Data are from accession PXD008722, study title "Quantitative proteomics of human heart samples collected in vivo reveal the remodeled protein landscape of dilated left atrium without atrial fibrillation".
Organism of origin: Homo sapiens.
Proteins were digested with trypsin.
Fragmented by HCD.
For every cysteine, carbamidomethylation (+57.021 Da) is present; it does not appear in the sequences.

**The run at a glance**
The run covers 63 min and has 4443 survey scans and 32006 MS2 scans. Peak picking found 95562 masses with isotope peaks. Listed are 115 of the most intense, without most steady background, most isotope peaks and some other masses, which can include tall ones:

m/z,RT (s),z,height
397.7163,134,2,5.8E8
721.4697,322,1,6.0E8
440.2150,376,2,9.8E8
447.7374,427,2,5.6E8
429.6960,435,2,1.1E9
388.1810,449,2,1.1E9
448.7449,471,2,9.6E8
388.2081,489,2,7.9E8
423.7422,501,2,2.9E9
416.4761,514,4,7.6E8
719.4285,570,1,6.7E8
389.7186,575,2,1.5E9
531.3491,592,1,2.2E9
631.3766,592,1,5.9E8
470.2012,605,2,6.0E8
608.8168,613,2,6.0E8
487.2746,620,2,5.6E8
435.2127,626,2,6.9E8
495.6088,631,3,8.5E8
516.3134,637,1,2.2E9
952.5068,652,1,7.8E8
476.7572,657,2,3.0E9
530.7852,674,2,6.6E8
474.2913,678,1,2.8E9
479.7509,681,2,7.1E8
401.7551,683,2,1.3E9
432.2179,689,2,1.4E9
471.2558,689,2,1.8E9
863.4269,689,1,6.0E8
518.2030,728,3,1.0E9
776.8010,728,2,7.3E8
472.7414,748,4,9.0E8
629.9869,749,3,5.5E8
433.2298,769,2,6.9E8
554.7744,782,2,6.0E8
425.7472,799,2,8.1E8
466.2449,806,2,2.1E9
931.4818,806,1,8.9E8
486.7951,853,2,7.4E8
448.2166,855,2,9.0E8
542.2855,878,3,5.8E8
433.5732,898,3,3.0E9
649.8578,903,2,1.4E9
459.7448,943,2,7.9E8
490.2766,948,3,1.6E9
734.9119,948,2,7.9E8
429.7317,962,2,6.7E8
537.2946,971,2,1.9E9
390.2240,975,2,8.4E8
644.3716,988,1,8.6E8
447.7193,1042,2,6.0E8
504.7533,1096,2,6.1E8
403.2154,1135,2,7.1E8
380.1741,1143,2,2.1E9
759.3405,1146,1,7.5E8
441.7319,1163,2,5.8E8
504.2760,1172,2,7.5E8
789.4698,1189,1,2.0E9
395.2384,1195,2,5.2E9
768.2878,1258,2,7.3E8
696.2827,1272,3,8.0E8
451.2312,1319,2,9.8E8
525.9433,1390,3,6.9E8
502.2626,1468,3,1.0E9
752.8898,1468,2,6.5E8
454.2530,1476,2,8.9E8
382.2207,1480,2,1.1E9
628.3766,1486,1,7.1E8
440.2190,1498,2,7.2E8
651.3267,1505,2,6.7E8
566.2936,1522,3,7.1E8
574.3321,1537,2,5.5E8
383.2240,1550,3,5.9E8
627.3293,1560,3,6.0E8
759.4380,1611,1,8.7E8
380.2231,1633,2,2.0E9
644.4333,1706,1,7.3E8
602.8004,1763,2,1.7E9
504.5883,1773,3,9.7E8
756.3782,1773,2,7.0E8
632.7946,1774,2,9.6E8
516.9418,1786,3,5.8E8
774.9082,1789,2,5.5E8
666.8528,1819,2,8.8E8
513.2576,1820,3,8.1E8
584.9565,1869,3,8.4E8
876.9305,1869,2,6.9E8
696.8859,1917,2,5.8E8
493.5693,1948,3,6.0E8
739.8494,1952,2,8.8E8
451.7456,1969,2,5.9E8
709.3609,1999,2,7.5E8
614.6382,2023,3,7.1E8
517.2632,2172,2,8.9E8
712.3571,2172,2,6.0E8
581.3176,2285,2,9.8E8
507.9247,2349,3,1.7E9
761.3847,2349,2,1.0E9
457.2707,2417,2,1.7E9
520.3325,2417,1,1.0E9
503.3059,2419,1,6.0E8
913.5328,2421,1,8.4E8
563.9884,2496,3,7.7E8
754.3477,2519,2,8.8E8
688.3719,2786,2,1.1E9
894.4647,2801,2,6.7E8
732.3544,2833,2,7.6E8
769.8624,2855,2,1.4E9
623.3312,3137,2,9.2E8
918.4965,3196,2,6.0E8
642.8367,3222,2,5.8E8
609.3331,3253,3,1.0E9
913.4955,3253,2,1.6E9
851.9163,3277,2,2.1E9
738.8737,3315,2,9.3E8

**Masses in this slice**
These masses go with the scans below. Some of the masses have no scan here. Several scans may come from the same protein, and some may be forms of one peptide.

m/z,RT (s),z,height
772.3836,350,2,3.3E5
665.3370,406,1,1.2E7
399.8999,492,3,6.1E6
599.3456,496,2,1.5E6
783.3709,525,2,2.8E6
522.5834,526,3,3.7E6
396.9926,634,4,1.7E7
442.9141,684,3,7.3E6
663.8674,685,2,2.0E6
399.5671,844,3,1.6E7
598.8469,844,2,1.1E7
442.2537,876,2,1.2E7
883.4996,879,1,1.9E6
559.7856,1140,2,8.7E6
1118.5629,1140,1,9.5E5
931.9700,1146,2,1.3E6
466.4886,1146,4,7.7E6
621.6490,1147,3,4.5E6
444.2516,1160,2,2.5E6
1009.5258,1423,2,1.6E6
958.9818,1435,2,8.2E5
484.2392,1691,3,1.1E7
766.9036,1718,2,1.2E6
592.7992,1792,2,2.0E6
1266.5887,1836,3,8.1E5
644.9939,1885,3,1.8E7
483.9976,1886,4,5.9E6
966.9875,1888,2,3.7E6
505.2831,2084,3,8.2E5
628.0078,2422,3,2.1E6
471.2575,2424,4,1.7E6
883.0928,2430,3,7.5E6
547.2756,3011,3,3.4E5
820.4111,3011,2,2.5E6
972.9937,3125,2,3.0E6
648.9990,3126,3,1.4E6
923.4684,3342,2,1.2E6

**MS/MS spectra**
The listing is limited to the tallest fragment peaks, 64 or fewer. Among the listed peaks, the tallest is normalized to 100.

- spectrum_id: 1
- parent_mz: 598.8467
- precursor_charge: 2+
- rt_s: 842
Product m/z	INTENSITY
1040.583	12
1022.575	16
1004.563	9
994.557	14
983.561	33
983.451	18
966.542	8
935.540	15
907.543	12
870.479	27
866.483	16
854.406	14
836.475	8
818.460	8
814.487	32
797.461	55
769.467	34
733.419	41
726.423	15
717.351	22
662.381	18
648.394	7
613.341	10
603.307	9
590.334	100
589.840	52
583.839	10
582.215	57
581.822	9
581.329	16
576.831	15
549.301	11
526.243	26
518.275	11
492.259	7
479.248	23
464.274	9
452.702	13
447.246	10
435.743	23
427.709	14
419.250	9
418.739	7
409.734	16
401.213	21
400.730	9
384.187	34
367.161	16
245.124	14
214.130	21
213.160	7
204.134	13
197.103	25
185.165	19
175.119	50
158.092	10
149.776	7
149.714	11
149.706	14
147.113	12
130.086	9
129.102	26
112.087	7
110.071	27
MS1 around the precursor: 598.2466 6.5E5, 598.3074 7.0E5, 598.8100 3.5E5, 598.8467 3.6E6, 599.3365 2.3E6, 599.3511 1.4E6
Rank 1: GRLHALTSVSR (confidence 99%)
Protein: Xin actin-binding repeat-containing protein 1 (XIRP1, Q702N8)
Assignments:
y1+	175.119
y5+	549.301
y6+	662.381
y7+	733.419
y8+	870.479
y8++	435.743
y9+	983.561
b2+	214.130
b4+	464.274
b6+	648.394
b8+	836.475
b8++	418.739
b9+	935.540
b10+	1022.575
y1-NH3+	158.092
y2-NH3+	245.124
y9-NH3+	966.542
b2-NH3+	197.103
b4-NH3+	447.246
b8-H2O+	818.460
b8-H2O++	409.734
b10-H2O+	1004.563
a9+	907.543
prec-H2O++	589.840
prec-NH3++	590.334
immonium H	110.071
immonium R-NH3	112.087

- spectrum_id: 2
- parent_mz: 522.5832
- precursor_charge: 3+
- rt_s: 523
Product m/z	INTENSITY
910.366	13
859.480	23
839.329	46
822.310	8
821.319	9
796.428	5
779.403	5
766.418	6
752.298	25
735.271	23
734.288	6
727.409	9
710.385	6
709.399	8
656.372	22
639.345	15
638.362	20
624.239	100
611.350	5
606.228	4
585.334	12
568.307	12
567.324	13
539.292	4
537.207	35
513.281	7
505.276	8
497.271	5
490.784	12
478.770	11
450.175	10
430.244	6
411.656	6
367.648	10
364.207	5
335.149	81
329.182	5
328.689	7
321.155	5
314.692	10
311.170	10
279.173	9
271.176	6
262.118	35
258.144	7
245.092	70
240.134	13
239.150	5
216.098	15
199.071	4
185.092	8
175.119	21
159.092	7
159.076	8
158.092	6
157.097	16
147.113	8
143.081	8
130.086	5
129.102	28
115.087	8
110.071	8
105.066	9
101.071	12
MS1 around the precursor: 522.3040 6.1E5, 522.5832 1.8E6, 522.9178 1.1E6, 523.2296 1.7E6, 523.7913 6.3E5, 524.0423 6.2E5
Rank 1: QKSAVAAASQSSDCR (confidence 99%)
Protein: Isoform 10 of Sorbin and SH3 domain-containing protein 2 (SORBS2, O94875-10)
Assignments:
y1+	175.119
y2+	335.149
y3+	450.175
y4+	537.207
y5+	624.239
y6+	752.298
y7+	839.329
y8+	910.366
b6+	585.334
b7+	656.372
b7++	328.689
b8+	727.409
b8++	364.207
y1-NH3+	158.092
y5-H2O+	606.228
y6-H2O+	734.288
y6-NH3+	735.271
y6-H2O++	367.648
y7-H2O+	821.319
y7-NH3+	822.310
y7-NH3++	411.656
b2-H2O+	239.150
b2-NH3+	240.134
b5-NH3+	497.271
b6-H2O+	567.324
b6-NH3+	568.307
b7-H2O+	638.362
b7-NH3+	639.345
b8-H2O+	709.399
b8-NH3+	710.385
b9-H2O+	796.428
a1+	101.071
int. AA-CO	115.087
int. AA	143.081
int. SA	159.076
int. SQ	216.098
int. SAV	258.144
int. SAVA	329.182

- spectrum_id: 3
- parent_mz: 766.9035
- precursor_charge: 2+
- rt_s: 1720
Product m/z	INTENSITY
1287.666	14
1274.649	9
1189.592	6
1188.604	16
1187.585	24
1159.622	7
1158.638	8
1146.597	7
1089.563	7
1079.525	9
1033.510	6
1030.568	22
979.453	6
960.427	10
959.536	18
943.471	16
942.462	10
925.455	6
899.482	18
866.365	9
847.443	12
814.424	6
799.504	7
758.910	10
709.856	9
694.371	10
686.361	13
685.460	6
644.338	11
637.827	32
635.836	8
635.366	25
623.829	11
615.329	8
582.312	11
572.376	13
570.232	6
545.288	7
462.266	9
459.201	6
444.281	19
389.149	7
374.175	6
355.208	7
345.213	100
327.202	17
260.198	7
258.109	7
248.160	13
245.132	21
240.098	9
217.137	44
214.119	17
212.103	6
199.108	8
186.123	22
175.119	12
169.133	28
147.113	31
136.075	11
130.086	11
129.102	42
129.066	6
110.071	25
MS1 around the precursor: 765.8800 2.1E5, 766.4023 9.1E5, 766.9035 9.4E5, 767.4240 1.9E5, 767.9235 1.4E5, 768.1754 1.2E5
Rank 1: LMEQACNIKVPTK with an M+1 precursor (confidence 99%)
Protein: Rab GTPase-activating protein 1-like (RABGAP1L, Q5R372)
Assignments:
y1+	147.113
y2+	248.160
y3+	345.213
y4+	444.281
y5+	572.376
y6+	685.460
y7+	799.504
y8+	959.536
y9+	1030.568
y10+	1158.638
y11+	1287.666
y11++	644.338
y12++	709.856
b2+	245.132
b3+	374.175
b8+	960.427
b10+	1187.585
y1-H2O+	129.102
y1-NH3+	130.086
y3-H2O+	327.202
a2+	217.137
int. PT	199.108
int. EQ-H2O	240.098
int. EQ	258.109
int. MEQ	389.149
int. ACNI	459.201

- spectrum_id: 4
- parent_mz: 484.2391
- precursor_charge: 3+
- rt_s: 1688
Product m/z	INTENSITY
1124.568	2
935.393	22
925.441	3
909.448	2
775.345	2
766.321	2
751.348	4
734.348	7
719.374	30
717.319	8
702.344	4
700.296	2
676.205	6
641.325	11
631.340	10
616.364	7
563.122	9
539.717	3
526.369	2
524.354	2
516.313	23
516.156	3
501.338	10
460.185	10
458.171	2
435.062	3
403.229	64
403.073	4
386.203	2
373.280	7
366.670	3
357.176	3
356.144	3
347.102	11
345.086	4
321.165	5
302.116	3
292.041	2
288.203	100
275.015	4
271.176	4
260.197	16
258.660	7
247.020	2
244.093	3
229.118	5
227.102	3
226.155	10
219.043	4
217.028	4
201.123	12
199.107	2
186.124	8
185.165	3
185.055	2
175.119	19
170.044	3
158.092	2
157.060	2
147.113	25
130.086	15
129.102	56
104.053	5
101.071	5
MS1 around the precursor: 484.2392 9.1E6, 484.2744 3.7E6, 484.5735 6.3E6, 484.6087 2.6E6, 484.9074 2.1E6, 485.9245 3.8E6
Rank 1: unassigned

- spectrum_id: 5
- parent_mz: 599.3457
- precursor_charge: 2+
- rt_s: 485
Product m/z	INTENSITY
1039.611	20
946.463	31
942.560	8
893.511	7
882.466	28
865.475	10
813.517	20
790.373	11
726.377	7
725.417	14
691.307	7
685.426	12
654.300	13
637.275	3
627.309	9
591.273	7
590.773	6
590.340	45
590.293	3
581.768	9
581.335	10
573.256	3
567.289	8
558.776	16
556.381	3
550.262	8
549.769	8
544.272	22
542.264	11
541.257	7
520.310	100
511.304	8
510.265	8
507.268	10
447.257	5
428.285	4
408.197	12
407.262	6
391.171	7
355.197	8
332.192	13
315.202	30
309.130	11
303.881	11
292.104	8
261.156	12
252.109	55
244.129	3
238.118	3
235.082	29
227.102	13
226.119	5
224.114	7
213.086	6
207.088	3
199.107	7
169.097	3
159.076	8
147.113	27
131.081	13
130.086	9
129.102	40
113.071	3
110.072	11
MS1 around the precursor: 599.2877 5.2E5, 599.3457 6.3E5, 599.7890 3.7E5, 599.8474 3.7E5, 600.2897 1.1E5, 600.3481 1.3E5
Rank 1: GTPEKEKLPAK (confidence 99%)
Protein: Isoform 10 of Sorbin and SH3 domain-containing protein 2 (SORBS2, O94875-10) (or a close relative)
Assignments:
y1+	147.113
y3+	315.202
y4+	428.285
y5+	556.381
y6+	685.426
y7+	813.517
y7++	407.262
y8+	942.560
y9+	1039.611
y9++	520.310
b2+	159.076
y1-H2O+	129.102
y1-NH3+	130.086
y9-H2O++	511.304
b3-H2O+	238.118
b8-H2O+	865.475
a2+	131.081
prec-H2O++	590.340
int. PEK	355.197
int. PEKEKL	725.417
Looks chimeric with: NHGVVM[+15.9949]PDANK/2 at m/z 599.29, with b2+ 252.109, y2+ 261.156, b3+ 309.130, y3+ 332.192, b4+ 408.197, b5+ 507.268, y5+ 544.272, b6+ 654.300, y6+ 691.307, y7+ 790.373, y9+ 946.463

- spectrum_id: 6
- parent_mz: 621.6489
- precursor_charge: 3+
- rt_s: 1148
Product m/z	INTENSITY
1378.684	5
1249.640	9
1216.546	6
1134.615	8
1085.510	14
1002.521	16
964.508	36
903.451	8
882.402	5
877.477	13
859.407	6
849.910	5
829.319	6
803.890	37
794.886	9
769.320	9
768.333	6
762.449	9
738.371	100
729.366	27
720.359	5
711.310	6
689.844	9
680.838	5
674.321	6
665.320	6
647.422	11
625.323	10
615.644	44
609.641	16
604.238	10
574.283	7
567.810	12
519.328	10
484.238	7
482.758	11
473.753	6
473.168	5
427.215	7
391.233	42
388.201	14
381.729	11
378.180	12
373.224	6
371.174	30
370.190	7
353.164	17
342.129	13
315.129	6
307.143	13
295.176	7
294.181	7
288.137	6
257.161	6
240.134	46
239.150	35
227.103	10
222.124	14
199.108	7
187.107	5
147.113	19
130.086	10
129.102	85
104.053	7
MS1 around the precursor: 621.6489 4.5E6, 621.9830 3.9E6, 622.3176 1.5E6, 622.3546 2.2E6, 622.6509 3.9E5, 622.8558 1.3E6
Rank 1: QKMPEDGLSDDKKPFK (confidence 99%)
Protein: Caldesmon (CALD1, Q05682)
Assignments:
y1+	147.113
y2+	294.181
y3+	391.233
y4+	519.328
y5+	647.422
y6+	762.449
y6++	381.729
y7+	877.477
y8+	964.508
y8++	482.758
y10+	1134.615
y10++	567.810
y11+	1249.640
y11++	625.323
y12+	1378.684
y12++	689.844
y13++	738.371
y14++	803.890
b2+	257.161
b3+	388.201
y1-H2O+	129.102
y1-NH3+	130.086
y3-H2O+	373.224
y8-H2O++	473.753
y12-H2O++	680.838
y13-H2O++	729.366
y14-H2O++	794.886
b2-H2O+	239.150
b2-NH3+	240.134
b3-H2O+	370.190
b3-NH3+	371.174
b6-H2O+	711.310
b7-H2O+	768.333
b7-NH3+	769.320
b8-NH3+	882.402
b15-H2O++	849.910
prec-H2O+++	615.644
int. PE-CO	199.108
int. PE	227.103
int. PED	342.129
int. MPED	473.168
immonium M	104.053

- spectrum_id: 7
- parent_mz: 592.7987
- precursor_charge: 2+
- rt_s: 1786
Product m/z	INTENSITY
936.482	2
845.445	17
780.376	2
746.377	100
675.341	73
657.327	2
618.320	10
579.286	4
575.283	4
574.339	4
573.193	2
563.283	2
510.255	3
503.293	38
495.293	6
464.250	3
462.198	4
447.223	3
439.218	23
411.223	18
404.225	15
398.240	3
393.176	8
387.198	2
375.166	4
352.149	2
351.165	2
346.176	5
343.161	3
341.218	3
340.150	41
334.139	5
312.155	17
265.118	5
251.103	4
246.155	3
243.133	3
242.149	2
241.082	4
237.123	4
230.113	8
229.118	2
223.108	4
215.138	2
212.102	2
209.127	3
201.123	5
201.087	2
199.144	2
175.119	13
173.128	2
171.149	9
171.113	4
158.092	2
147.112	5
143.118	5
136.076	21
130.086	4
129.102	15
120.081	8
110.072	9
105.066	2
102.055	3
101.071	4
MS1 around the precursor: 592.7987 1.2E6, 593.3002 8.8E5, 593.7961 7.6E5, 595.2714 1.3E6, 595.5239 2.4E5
Rank 1: [-17.0265]-QEVVAGDVGTAR (confidence 99%)
Protein: Xin actin-binding repeat-containing protein 1 (XIRP1, Q702N8)
Assignments:
y1+	175.119
y2+	246.155
y4+	404.225
y5+	503.293
y6+	618.320
y7+	675.341
y8+	746.377
y9+	845.445
b2+	241.082
b3+	340.150
b4+	439.218
b5+	510.255
y1-NH3+	158.092
y4-NH3+	387.198
y7-H2O+	657.327
y10-NH3++	464.250
a3+	312.155
a4+	411.223
int. VA-CO	143.118
int. VA	171.113
int. VV-CO	171.149
int. VV	199.144
int. EV-CO	201.123
int. GTA-H2O	212.102
int. EV	229.118
int. GTA	230.113
int. VAGD	343.161
immonium Q	101.071
immonium E	102.055

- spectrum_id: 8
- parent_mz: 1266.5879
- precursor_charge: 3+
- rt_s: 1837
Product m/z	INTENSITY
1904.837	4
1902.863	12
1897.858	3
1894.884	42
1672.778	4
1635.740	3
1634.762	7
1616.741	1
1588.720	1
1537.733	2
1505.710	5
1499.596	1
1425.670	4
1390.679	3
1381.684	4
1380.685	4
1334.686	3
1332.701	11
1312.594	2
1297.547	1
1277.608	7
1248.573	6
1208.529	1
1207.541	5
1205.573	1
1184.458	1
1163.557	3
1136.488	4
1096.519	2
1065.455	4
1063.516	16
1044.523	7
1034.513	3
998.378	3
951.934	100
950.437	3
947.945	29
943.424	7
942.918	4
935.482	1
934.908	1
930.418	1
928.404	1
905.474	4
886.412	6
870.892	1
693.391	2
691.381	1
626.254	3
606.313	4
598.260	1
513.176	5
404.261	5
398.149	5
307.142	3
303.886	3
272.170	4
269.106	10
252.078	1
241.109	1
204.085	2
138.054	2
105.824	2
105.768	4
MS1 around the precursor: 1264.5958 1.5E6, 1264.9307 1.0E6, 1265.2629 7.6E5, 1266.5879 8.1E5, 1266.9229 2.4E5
Rank 1: unassigned

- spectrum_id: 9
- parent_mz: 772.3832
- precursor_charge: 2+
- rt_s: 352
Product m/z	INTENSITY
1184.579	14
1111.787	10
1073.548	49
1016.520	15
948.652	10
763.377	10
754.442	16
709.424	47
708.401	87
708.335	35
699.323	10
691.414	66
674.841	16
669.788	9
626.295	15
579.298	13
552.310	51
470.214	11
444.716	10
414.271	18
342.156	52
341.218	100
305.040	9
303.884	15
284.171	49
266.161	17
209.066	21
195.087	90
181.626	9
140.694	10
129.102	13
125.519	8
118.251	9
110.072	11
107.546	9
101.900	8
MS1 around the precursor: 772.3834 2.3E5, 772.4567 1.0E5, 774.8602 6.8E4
Rank 1: GHFQGPPKDHSAHK with an M+1 precursor (confidence 90%)
Protein: Xin actin-binding repeat-containing protein 1 (XIRP1, Q702N8)
Assignments:
y2+	284.171
y5+	579.298
y9+	1016.520
y10+	1073.548
y12++	674.841
b2+	195.087
b3+	342.156
b4+	470.214
y1-H2O+	129.102
y2-H2O+	266.161
y11-NH3+	1184.579
immonium H	110.072

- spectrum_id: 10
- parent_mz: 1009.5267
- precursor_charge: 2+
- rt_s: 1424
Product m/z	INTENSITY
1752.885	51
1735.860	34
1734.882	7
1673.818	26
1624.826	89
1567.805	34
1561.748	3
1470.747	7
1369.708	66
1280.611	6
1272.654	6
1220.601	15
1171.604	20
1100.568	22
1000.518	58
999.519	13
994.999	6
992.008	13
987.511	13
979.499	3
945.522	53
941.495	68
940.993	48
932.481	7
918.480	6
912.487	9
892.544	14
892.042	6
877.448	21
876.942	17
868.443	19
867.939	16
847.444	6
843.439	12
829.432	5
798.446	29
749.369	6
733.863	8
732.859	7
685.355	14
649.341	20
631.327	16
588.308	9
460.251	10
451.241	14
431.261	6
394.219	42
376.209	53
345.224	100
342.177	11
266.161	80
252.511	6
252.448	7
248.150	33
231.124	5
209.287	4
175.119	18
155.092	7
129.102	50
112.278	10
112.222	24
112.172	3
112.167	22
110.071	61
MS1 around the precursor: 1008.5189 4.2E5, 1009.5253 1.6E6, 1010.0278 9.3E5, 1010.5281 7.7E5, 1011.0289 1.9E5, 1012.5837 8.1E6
Rank 1: HKQGPTPTATSNPIQDGLR (confidence 99%)
Protein: Xin actin-binding repeat-containing protein 1 (XIRP1, Q702N8)
Assignments:
y1+	175.119
y3+	345.224
y4+	460.251
y5+	588.308
y7+	798.446
y8+	912.487
y9+	999.519
y10+	1100.568
y11+	1171.604
y12+	1272.654
y13+	1369.708
y13++	685.355
y14+	1470.747
y15+	1567.805
y16+	1624.826
y17+	1752.885
y17++	876.942
y18++	940.993
b2+	266.161
b3+	394.219
b4+	451.241
b6+	649.341
b8+	847.444
b9+	918.480
b12+	1220.601
b16+	1673.818
y17-H2O+	1734.882
y17-NH3+	1735.860
y17-H2O++	867.939
y18-NH3++	932.481
b2-H2O+	248.150
b3-H2O+	376.209
b6-H2O+	631.327
b8-H2O+	829.432
prec-H2O++	1000.518
immonium H	110.071
y17-H2O++ iso1	868.443
y17++ iso1	877.448
y18++ iso1	941.495

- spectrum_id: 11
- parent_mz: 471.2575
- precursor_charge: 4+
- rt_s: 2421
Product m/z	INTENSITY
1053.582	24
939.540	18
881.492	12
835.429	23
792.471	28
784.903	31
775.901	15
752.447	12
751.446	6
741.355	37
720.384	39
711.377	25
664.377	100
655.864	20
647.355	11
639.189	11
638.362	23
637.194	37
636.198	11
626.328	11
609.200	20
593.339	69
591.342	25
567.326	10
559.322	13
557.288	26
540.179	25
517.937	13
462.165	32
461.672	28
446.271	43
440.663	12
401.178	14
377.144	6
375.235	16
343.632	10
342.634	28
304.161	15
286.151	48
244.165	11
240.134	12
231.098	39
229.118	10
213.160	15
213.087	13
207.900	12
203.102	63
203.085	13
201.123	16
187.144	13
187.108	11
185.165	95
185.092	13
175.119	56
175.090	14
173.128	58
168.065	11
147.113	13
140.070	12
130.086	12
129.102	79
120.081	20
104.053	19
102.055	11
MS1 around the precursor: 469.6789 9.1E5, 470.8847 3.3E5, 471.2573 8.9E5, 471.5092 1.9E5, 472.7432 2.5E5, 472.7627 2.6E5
Rank 1: VITEEEKNFKAFASLR (confidence 99%)
Protein: Large ribosomal subunit protein eL13 (RPL13, P26373)
Assignments:
y1+	175.119
y3+	375.235
y4+	446.271
y5+	593.339
y6+	664.377
y7+	792.471
y8+	939.540
y9+	1053.582
y10++	591.342
y11++	655.864
y12++	720.384
y13++	784.903
y14++	835.429
y14+++	557.288
b2+	213.160
y6-NH3+	647.355
y12-H2O++	711.377
y13-H2O++	775.901
a2+	185.165
int. SL-CO	173.128
int. SL	201.123
int. TE-CO	203.102
int. TE-H2O	213.087
int. TE	231.098
immonium E	102.055
immonium F	120.081

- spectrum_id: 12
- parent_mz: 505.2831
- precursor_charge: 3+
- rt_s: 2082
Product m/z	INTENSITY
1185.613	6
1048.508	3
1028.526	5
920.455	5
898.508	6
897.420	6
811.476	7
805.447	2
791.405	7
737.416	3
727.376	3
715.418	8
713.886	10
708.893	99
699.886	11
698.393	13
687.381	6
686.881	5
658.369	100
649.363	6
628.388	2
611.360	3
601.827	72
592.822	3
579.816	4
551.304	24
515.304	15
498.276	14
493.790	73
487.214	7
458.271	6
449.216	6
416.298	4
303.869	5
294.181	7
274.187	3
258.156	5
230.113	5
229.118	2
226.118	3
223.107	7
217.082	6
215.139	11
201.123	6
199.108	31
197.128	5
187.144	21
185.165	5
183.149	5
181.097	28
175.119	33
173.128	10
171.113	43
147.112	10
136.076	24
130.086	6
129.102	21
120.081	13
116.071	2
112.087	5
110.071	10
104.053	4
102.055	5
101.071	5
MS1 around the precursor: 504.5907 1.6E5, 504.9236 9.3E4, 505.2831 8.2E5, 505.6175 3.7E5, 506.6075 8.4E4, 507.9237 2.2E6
Rank 1: PTITDASLSLPSRR (confidence 99%)
Protein: Caldesmon (CALD1, Q05682)
Assignments:
y1+	175.119
y4+	515.304
y4++	258.156
y5+	628.388
y6+	715.418
y8++	458.271
y9++	493.790
y10++	551.304
y11++	601.827
y12++	658.369
y13++	708.893
b2+	199.108
y4-NH3+	498.276
y5-NH3+	611.360
y6-NH3+	698.393
y7-NH3+	811.476
y8-NH3+	898.508
y11-NH3+	1185.613
y11-H2O++	592.822
y12-H2O++	649.363
y13-H2O++	699.886
b2-H2O+	181.097
b3-H2O+	294.181
a2+	171.113
int. SL-CO	173.128
int. TI-CO	187.144
int. TI-H2O	197.128
int. SL	201.123
int. TI	215.139
int. TD	217.082
immonium R-NH3	112.087

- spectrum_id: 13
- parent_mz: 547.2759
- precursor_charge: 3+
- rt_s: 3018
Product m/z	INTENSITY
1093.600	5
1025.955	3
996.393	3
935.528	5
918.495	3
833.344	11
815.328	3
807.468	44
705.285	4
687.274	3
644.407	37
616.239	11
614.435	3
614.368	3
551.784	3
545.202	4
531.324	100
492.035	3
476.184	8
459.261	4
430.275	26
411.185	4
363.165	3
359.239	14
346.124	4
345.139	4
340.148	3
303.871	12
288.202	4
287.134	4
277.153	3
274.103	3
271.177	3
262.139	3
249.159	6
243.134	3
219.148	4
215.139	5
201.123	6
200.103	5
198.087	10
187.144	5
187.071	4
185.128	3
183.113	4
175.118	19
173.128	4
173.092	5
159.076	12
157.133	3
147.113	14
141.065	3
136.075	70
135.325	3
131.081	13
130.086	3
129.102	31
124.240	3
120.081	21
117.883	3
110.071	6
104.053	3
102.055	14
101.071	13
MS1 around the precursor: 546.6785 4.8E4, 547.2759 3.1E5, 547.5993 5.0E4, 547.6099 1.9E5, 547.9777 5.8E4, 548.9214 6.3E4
Rank 1: ASGEMASAQYITAALR (confidence 99%)
Protein: Ubiquitin carboxyl-terminal hydrolase 14 (USP14, P54578)
Assignments:
y1+	175.118
y2+	288.202
y3+	359.239
y4+	430.275
y5+	531.324
y6+	644.407
y7+	807.468
y8+	935.528
y10+	1093.600
b2+	159.076
b4+	345.139
b5+	476.184
b8+	705.285
b9+	833.344
y2-NH3+	271.177
y8-NH3+	918.495
y8-H2O++	459.261
b2-H2O+	141.065
b3-H2O+	198.087
b7-H2O+	616.239
b8-H2O+	687.274
b9-H2O+	815.328
a2+	131.081
int. AL-CO	157.133
int. TA	173.092
int. AL	185.128
int. GE	187.071
int. IT-CO	187.144
int. AQ	200.103
int. IT	215.139
int. YI-CO	249.159
int. SGE	274.103
int. YI	277.153
int. SAQ	287.134
int. AQY	363.165
immonium Q	101.071
immonium E	102.055
immonium M	104.053
immonium Y	136.075

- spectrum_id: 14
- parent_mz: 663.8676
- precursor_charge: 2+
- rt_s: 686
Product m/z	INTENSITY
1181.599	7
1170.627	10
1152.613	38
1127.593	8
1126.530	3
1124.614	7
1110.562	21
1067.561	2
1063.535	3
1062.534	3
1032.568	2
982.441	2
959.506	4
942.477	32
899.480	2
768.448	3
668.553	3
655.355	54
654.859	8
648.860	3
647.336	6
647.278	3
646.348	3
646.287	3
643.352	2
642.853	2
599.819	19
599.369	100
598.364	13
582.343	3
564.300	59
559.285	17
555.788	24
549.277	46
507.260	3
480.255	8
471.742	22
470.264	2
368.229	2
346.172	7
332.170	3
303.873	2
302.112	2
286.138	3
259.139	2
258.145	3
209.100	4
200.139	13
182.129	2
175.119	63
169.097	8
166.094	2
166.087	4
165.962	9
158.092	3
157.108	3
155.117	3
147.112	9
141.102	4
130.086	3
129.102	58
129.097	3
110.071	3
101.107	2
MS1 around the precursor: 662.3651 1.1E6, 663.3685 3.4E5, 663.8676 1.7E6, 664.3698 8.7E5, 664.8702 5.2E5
Rank 1: KAPAPFRPASER (confidence 90%)
Protein: 182 kDa tankyrase-1-binding protein (TNKS1BP1, Q9C0C2)
Assignments:
y1+	175.119
y5+	559.285
y8+	959.506
y8++	480.255
y10+	1127.593
y10++	564.300
y11++	599.819
b2+	200.139
b4+	368.229
b7+	768.448
b11+	1152.613
y1-H2O+	157.108
y1-NH3+	158.092
y8-NH3+	942.477
y8-NH3++	471.742
y9-NH3++	507.260
y10-NH3+	1110.562
y10-NH3++	555.788
y11-NH3+	1181.599
b2-H2O+	182.129
a1+	101.107
a11+	1124.614
prec-H2O++	654.859
prec-NH3++	655.355
int. AP-CO	141.102
int. AP	169.097

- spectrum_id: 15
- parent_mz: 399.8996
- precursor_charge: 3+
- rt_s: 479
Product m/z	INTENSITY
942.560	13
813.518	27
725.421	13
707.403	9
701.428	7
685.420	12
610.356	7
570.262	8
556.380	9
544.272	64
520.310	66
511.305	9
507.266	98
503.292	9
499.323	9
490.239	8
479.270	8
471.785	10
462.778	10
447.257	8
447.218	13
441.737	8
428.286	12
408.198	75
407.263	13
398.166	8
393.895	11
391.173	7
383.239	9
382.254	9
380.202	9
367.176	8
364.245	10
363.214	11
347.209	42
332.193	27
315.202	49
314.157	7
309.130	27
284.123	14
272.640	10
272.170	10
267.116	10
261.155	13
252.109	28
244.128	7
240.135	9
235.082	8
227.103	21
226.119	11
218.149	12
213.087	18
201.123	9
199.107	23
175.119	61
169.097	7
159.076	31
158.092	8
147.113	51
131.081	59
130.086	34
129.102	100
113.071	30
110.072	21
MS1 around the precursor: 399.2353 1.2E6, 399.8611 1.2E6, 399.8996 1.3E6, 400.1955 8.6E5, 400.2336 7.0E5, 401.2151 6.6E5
Same neutral mass as scan 5, at another charge and at about the same time. Recurring here: that scan's y3+, y4+, y5+, y6+, y7+, y7++, y8+ and y9++.
Rank 1: GTPEKEKLPAK (confidence 99%)
Protein: Isoform 10 of Sorbin and SH3 domain-containing protein 2 (SORBS2, O94875-10) (or a close relative)
Assignments:
y1+	147.113
y2+	218.149
y3+	315.202
y4+	428.286
y5+	556.380
y6+	685.420
y7+	813.518
y7++	407.263
y8+	942.560
y8++	471.785
y9++	520.310
y9+++	347.209
b2+	159.076
y1-H2O+	129.102
y1-NH3+	130.086
y2-NH3+	201.123
y8-H2O++	462.778
y9-H2O++	511.305
a2+	131.081
prec-H2O+++	393.895
int. KEKL	499.323
int. PEKEKL	725.421
Looks chimeric with: NHGVVM[+15.9949]PDANK/3 at m/z 399.86, with b2+ 252.109, y2+ 261.155, b3+ 309.130, y3+ 332.193, b4+ 408.198, y4+ 447.218, b5+ 507.266, y5+ 544.272

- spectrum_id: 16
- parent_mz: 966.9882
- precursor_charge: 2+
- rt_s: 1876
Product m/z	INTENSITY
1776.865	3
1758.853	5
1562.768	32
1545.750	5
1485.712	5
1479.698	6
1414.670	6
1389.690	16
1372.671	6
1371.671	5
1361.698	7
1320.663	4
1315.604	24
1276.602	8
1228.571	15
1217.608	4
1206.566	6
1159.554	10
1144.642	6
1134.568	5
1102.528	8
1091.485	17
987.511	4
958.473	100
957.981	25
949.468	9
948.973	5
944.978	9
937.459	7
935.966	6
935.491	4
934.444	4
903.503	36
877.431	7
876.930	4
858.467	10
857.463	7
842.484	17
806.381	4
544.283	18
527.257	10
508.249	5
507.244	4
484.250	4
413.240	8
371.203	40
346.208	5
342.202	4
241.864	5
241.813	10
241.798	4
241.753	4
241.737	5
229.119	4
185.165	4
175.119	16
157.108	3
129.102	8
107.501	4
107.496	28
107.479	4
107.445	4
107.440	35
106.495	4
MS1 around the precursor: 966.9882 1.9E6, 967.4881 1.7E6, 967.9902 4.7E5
Rank 1: RVDQNWYEGKIPGTNR (confidence 99%)
Protein: Isoform 10 of Sorbin and SH3 domain-containing protein 2 (SORBS2, O94875-10) (or a close relative)
Assignments:
y1+	175.119
y5+	544.283
y8+	842.484
y11+	1320.663
y13+	1562.768
y15+	1776.865
b3+	371.203
b8+	1091.485
b10+	1276.602
b11+	1389.690
b15+	1758.853
y1-H2O+	157.108
y5-NH3+	527.257
y13-NH3+	1545.750
b11-H2O+	1371.671
b11-NH3+	1372.671
a11+	1361.698
prec-H2O++	957.981
prec-NH3++	958.473

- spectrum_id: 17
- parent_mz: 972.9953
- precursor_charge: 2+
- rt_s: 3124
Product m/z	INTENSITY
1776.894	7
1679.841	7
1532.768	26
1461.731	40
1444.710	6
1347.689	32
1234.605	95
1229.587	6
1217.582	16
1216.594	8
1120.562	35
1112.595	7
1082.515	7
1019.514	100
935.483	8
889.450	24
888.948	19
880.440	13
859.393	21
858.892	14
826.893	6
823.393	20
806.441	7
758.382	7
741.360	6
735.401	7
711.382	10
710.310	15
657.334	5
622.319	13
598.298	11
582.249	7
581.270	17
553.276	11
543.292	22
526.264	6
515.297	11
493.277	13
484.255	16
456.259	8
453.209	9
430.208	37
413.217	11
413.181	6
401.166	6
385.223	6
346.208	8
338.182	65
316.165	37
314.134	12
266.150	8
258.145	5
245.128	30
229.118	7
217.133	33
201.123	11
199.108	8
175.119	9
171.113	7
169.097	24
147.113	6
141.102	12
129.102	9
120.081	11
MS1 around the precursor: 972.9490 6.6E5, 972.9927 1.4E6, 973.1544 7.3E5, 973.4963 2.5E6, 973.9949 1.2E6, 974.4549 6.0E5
Rank 1: PAPFANINTPVLQEDYR (confidence 99%)
Protein: Isoform 10 of Sorbin and SH3 domain-containing protein 2 (SORBS2, O94875-10)
Assignments:
y1+	175.119
y2+	338.182
y3+	453.209
y4+	582.249
y5+	710.310
y6+	823.393
y8+	1019.514
y9+	1120.562
y10+	1234.605
y11+	1347.689
y12+	1461.731
y13+	1532.768
y14+	1679.841
y15+	1776.894
y15++	888.948
b2+	169.097
b3+	266.150
b4+	413.217
b5+	484.255
b6+	598.298
b7+	711.382
y10-H2O+	1216.594
y10-NH3+	1217.582
y12-NH3+	1444.710
y15-NH3++	880.440
b6-NH3+	581.270
a2+	141.102
a4+	385.223
a5+	456.259
int. TP-CO	171.113
int. TP	199.108
int. PF-CO	217.133
int. PF	245.128
int. APF	316.165
int. PFAN	430.208
int. PFANI	543.292
int. PFANIN	657.334
immonium F	120.081
y15++ iso1	889.450

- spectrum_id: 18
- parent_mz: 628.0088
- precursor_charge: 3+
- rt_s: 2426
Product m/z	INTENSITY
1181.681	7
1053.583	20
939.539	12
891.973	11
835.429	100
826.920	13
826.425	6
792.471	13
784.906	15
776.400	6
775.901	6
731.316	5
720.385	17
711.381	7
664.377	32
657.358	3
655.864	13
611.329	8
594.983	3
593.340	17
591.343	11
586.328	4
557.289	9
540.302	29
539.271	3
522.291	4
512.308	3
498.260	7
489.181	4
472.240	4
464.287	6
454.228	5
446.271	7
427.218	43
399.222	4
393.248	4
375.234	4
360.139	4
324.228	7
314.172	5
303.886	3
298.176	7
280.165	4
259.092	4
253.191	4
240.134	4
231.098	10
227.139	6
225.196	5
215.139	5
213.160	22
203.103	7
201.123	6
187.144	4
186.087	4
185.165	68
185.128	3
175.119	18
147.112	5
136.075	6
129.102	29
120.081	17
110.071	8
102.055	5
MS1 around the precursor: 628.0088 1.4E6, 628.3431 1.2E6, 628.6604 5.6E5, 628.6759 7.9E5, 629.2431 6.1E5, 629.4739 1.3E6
Same neutral mass as scan 11, in a different charge state and at about the same time. The peaks in common include that scan's y8+, y9+, y10++, y11++, y12++, y13++, y14++ and y14+++.
Rank 1: VITEEEKNFKAFASLR (confidence 99%)
Protein: Large ribosomal subunit protein eL13 (RPL13, P26373)
Assignments:
y1+	175.119
y3+	375.234
y4+	446.271
y5+	593.340
y6+	664.377
y7+	792.471
y8+	939.539
y9+	1053.583
y10+	1181.681
y10++	591.343
y11++	655.864
y12++	720.385
y13++	784.906
y14++	835.429
y14+++	557.289
y15++	891.973
y15+++	594.983
b2+	213.160
b8++	472.240
y12-H2O++	711.381
y13-H2O++	775.901
y13-NH3++	776.400
y14-H2O++	826.425
y14-NH3++	826.920
a2+	185.165
int. IT-CO	187.144
int. SL	201.123
int. TE-CO	203.103
int. IT	215.139
int. TE	231.098
int. EE	259.092
int. TEE	360.139
int. TEEE	489.181
immonium E	102.055
immonium F	120.081

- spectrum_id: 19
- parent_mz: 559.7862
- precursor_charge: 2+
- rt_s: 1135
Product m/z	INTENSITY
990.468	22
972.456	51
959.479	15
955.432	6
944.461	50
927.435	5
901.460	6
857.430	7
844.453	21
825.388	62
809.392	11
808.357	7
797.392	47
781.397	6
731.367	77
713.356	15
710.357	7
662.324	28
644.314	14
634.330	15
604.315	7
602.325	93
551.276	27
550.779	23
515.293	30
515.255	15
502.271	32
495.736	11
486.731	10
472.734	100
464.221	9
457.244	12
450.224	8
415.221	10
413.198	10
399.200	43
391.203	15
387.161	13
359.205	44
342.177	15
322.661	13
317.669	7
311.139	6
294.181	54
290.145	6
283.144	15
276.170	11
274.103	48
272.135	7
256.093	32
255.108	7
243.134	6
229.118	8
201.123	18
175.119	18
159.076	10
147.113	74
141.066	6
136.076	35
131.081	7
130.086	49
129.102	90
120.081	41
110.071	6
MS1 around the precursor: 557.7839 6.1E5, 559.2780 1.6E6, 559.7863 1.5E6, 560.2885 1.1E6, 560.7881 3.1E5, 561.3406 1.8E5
Rank 1: DRDKFYFK (confidence 99%)
Protein: Rab GTPase-activating protein 1-like (RABGAP1L, Q5R372)
Assignments:
y1+	147.113
y2+	294.181
y3+	457.244
y4+	604.315
y7++	502.271
b2+	272.135
b3+	387.161
b4+	515.255
b5+	662.324
b6+	825.388
b6++	413.198
b7+	972.456
b7++	486.731
y1-H2O+	129.102
y1-NH3+	130.086
y2-H2O+	276.170
b2-NH3+	255.108
b5-H2O+	644.314
b5-H2O++	322.661
b6-NH3+	808.357
b7-NH3+	955.432
a5+	634.330
a6+	797.392
a7+	944.461
prec-H2O++	550.779
prec-NH3++	551.276
immonium F	120.081
immonium Y	136.076

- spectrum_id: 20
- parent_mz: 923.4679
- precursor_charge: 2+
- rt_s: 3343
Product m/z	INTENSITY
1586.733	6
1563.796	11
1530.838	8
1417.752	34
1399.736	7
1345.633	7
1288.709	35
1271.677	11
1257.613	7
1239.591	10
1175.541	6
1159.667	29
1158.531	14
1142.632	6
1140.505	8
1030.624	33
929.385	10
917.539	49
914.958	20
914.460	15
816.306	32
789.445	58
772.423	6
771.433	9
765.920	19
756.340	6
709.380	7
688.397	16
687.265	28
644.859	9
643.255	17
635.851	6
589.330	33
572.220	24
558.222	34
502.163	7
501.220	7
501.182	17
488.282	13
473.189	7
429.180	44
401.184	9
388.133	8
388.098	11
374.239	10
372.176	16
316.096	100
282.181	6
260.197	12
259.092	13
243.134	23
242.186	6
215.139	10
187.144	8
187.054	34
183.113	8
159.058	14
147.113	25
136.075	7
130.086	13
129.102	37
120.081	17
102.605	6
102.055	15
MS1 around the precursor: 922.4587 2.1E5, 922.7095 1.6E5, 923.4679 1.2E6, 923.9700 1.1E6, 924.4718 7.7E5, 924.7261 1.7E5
Rank 1: not identified

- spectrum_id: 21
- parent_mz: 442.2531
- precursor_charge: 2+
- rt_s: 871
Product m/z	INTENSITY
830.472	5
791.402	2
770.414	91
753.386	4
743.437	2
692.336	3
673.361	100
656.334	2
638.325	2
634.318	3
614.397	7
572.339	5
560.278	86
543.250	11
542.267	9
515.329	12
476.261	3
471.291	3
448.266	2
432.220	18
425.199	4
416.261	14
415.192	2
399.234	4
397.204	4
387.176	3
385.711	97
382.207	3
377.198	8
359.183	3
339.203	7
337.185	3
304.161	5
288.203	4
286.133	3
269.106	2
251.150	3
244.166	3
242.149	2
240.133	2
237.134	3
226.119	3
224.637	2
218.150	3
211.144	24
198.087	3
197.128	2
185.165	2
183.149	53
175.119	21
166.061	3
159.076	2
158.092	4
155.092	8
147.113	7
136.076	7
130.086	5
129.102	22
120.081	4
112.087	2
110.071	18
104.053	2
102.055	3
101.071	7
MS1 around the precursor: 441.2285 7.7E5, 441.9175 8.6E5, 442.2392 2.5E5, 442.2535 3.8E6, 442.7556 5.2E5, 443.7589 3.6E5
Rank 1: IPLQQER (confidence 95%)
Protein: Isoform 10 of Sorbin and SH3 domain-containing protein 2 (SORBS2, O94875-10)
Assignments:
y1+	175.119
y2+	304.161
y3+	432.220
y4+	560.278
y5+	673.361
y5++	337.185
y6+	770.414
y6++	385.711
b2+	211.144
y1-NH3+	158.092
y3-NH3+	415.192
y4-H2O+	542.267
y4-NH3+	543.250
y5-NH3+	656.334
y6-NH3+	753.386
y6-NH3++	377.198
a2+	183.149
int. LQ	242.149
int. PLQ	339.203
immonium Q	101.071
immonium E	102.055
immonium R-NH3	112.087

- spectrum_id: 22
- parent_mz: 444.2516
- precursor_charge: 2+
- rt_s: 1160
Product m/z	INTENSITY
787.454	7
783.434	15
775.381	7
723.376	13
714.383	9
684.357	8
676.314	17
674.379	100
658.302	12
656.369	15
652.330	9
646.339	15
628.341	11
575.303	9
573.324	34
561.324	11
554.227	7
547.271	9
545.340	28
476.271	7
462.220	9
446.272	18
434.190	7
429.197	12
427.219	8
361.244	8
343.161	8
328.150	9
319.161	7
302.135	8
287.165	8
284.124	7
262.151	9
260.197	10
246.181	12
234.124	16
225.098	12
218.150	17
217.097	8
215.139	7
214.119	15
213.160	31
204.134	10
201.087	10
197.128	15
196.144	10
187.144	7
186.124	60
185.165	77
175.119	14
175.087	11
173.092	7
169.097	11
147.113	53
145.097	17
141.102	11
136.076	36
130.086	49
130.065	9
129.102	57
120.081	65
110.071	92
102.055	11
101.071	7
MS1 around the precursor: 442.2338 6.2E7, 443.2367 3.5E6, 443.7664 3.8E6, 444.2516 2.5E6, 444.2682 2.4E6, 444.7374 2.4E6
Rank 1: NVEVLASR (confidence 95%)
Protein: Cingulin-like protein 1 (CGNL1, Q0VF96)
Assignments:
y1+	175.119
y2+	262.151
y4+	446.272
y5+	545.340
y6+	674.379
b2+	214.119
b3+	343.161
y6-H2O+	656.369
a2+	186.124
immonium E	102.055

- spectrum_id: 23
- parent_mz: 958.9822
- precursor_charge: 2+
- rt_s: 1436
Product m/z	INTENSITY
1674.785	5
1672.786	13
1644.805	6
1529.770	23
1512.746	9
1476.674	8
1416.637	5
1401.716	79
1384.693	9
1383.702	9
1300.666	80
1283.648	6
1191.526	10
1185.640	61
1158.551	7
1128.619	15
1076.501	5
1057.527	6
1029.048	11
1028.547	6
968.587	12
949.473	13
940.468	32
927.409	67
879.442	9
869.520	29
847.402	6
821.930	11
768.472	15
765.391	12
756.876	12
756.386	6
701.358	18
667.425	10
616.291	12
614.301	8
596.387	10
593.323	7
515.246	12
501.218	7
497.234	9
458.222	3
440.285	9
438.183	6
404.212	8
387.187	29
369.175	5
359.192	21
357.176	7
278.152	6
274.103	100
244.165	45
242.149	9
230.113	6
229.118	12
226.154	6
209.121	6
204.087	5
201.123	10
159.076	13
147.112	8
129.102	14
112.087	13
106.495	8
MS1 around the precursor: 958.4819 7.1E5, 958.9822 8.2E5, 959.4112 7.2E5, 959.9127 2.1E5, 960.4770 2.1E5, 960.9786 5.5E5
Rank 1: SADLQTN[+0.9840]GCVTTARPVPK with an M+1 precursor (confidence 90%)
Protein: Arsenite methyltransferase (AS3MT, Q9HBK9)
Assignments:
y1+	147.112
y2+	244.165
y4+	440.285
y5+	596.387
y6+	667.425
y7+	768.472
y8+	869.520
y9+	968.587
y10+	1128.619
y11+	1185.640
y11++	593.323
y12+	1300.666
y13+	1401.716
y13++	701.358
y14+	1529.770
y14++	765.391
y15++	821.930
y16++	879.442
b2+	159.076
b3+	274.103
b4+	387.187
b5+	515.246
b6+	616.291
b14+	1476.674
b16+	1672.786
y1-H2O+	129.102
y2-H2O+	226.154
y12-NH3+	1283.648
y13-H2O+	1383.702
y13-NH3+	1384.693
y14-NH3+	1512.746
y14-H2O++	756.386
y14-NH3++	756.876
b4-H2O+	369.175
b5-H2O+	497.234
a4+	359.192
a16+	1644.805
prec-H2O++	949.473
int. VT	201.123
int. DL	229.118
int. QT	230.113
int. LQ	242.149
int. DLQ	357.176
int. DLQT	458.222
immonium R-NH3	112.087

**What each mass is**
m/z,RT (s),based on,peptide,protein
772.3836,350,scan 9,GHFQGPPKDHSAHK with an M+1 precursor,XIRP1
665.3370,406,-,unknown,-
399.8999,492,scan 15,GTPEKEKLPAK,SORBS2 (or a close relative)
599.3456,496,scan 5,GTPEKEKLPAK,SORBS2 (or a close relative)
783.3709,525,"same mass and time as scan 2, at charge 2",QKSAVAAASQSSDCR,SORBS2
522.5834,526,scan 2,QKSAVAAASQSSDCR,SORBS2
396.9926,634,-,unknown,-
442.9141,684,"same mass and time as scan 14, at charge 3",KAPAPFRPASER,TNKS1BP1
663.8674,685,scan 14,KAPAPFRPASER,TNKS1BP1
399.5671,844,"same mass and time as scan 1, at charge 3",GRLHALTSVSR,XIRP1
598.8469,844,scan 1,GRLHALTSVSR,XIRP1
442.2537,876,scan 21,IPLQQER,SORBS2
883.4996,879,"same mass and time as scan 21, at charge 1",IPLQQER,SORBS2
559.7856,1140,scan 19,DRDKFYFK,RABGAP1L
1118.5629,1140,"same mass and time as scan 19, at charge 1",DRDKFYFK,RABGAP1L
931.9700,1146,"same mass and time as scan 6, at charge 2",QKMPEDGLSDDKKPFK,CALD1
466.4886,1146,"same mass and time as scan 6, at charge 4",QKMPEDGLSDDKKPFK,CALD1
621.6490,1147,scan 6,QKMPEDGLSDDKKPFK,CALD1
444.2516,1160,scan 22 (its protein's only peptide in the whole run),NVEVLASR,CGNL1 (rests on one peptide)
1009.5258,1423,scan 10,HKQGPTPTATSNPIQDGLR,XIRP1
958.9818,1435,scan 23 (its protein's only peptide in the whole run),SADLQTN[+0.9840]GCVTTARPVPK with an M+1 precursor,AS3MT (rests on one peptide)
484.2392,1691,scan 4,unknown,-
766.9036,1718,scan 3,LMEQACNIKVPTK with an M+1 precursor,RABGAP1L
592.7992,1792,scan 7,[-17.0265]-QEVVAGDVGTAR,XIRP1
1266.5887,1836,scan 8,unknown,-
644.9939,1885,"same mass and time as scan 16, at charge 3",RVDQNWYEGKIPGTNR,SORBS2 (or a close relative)
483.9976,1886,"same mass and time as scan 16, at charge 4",RVDQNWYEGKIPGTNR,SORBS2 (or a close relative)
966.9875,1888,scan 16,RVDQNWYEGKIPGTNR,SORBS2 (or a close relative)
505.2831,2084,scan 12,PTITDASLSLPSRR,CALD1
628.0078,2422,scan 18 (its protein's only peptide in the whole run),VITEEEKNFKAFASLR,RPL13 (rests on one peptide)
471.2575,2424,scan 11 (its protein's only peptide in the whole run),VITEEEKNFKAFASLR,RPL13 (rests on one peptide)
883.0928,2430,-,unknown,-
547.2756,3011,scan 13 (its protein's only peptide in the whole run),ASGEMASAQYITAALR,USP14 (rests on one peptide)
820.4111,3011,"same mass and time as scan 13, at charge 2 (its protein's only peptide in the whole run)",ASGEMASAQYITAALR,USP14 (rests on one peptide)
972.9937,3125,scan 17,PAPFANINTPVLQEDYR,SORBS2
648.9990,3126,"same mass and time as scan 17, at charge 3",PAPFANINTPVLQEDYR,SORBS2
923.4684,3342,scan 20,unknown,-

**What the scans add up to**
- Scans 1, 7, 9 and 10: 4 peptides of Xin actin-binding repeat-containing protein 1 (XIRP1, Q702N8). These scans cover residues 491-501, 540-551, 1076-1094 and 1572-1585 of its 1843 residues.
- Scans 2, 5, 15, 16, 17 and 21: 5 peptides of Isoform 10 of Sorbin and SH3 domain-containing protein 2 (SORBS2, O94875-10). These scans cover residues 39-55, 142-163, 583-593 and 694-709 of its 824 residues. 2 of the peptides could also come from a close relative.
- Scans 3 and 19: 2 peptides of Rab GTPase-activating protein 1-like (RABGAP1L, Q5R372). These scans cover residues 297-304 and 772-784 of its 815 residues.
- Scans 6 and 12: 2 peptides of Caldesmon (CALD1, Q05682). These scans cover residues 123-136 and 620-635 of its 793 residues.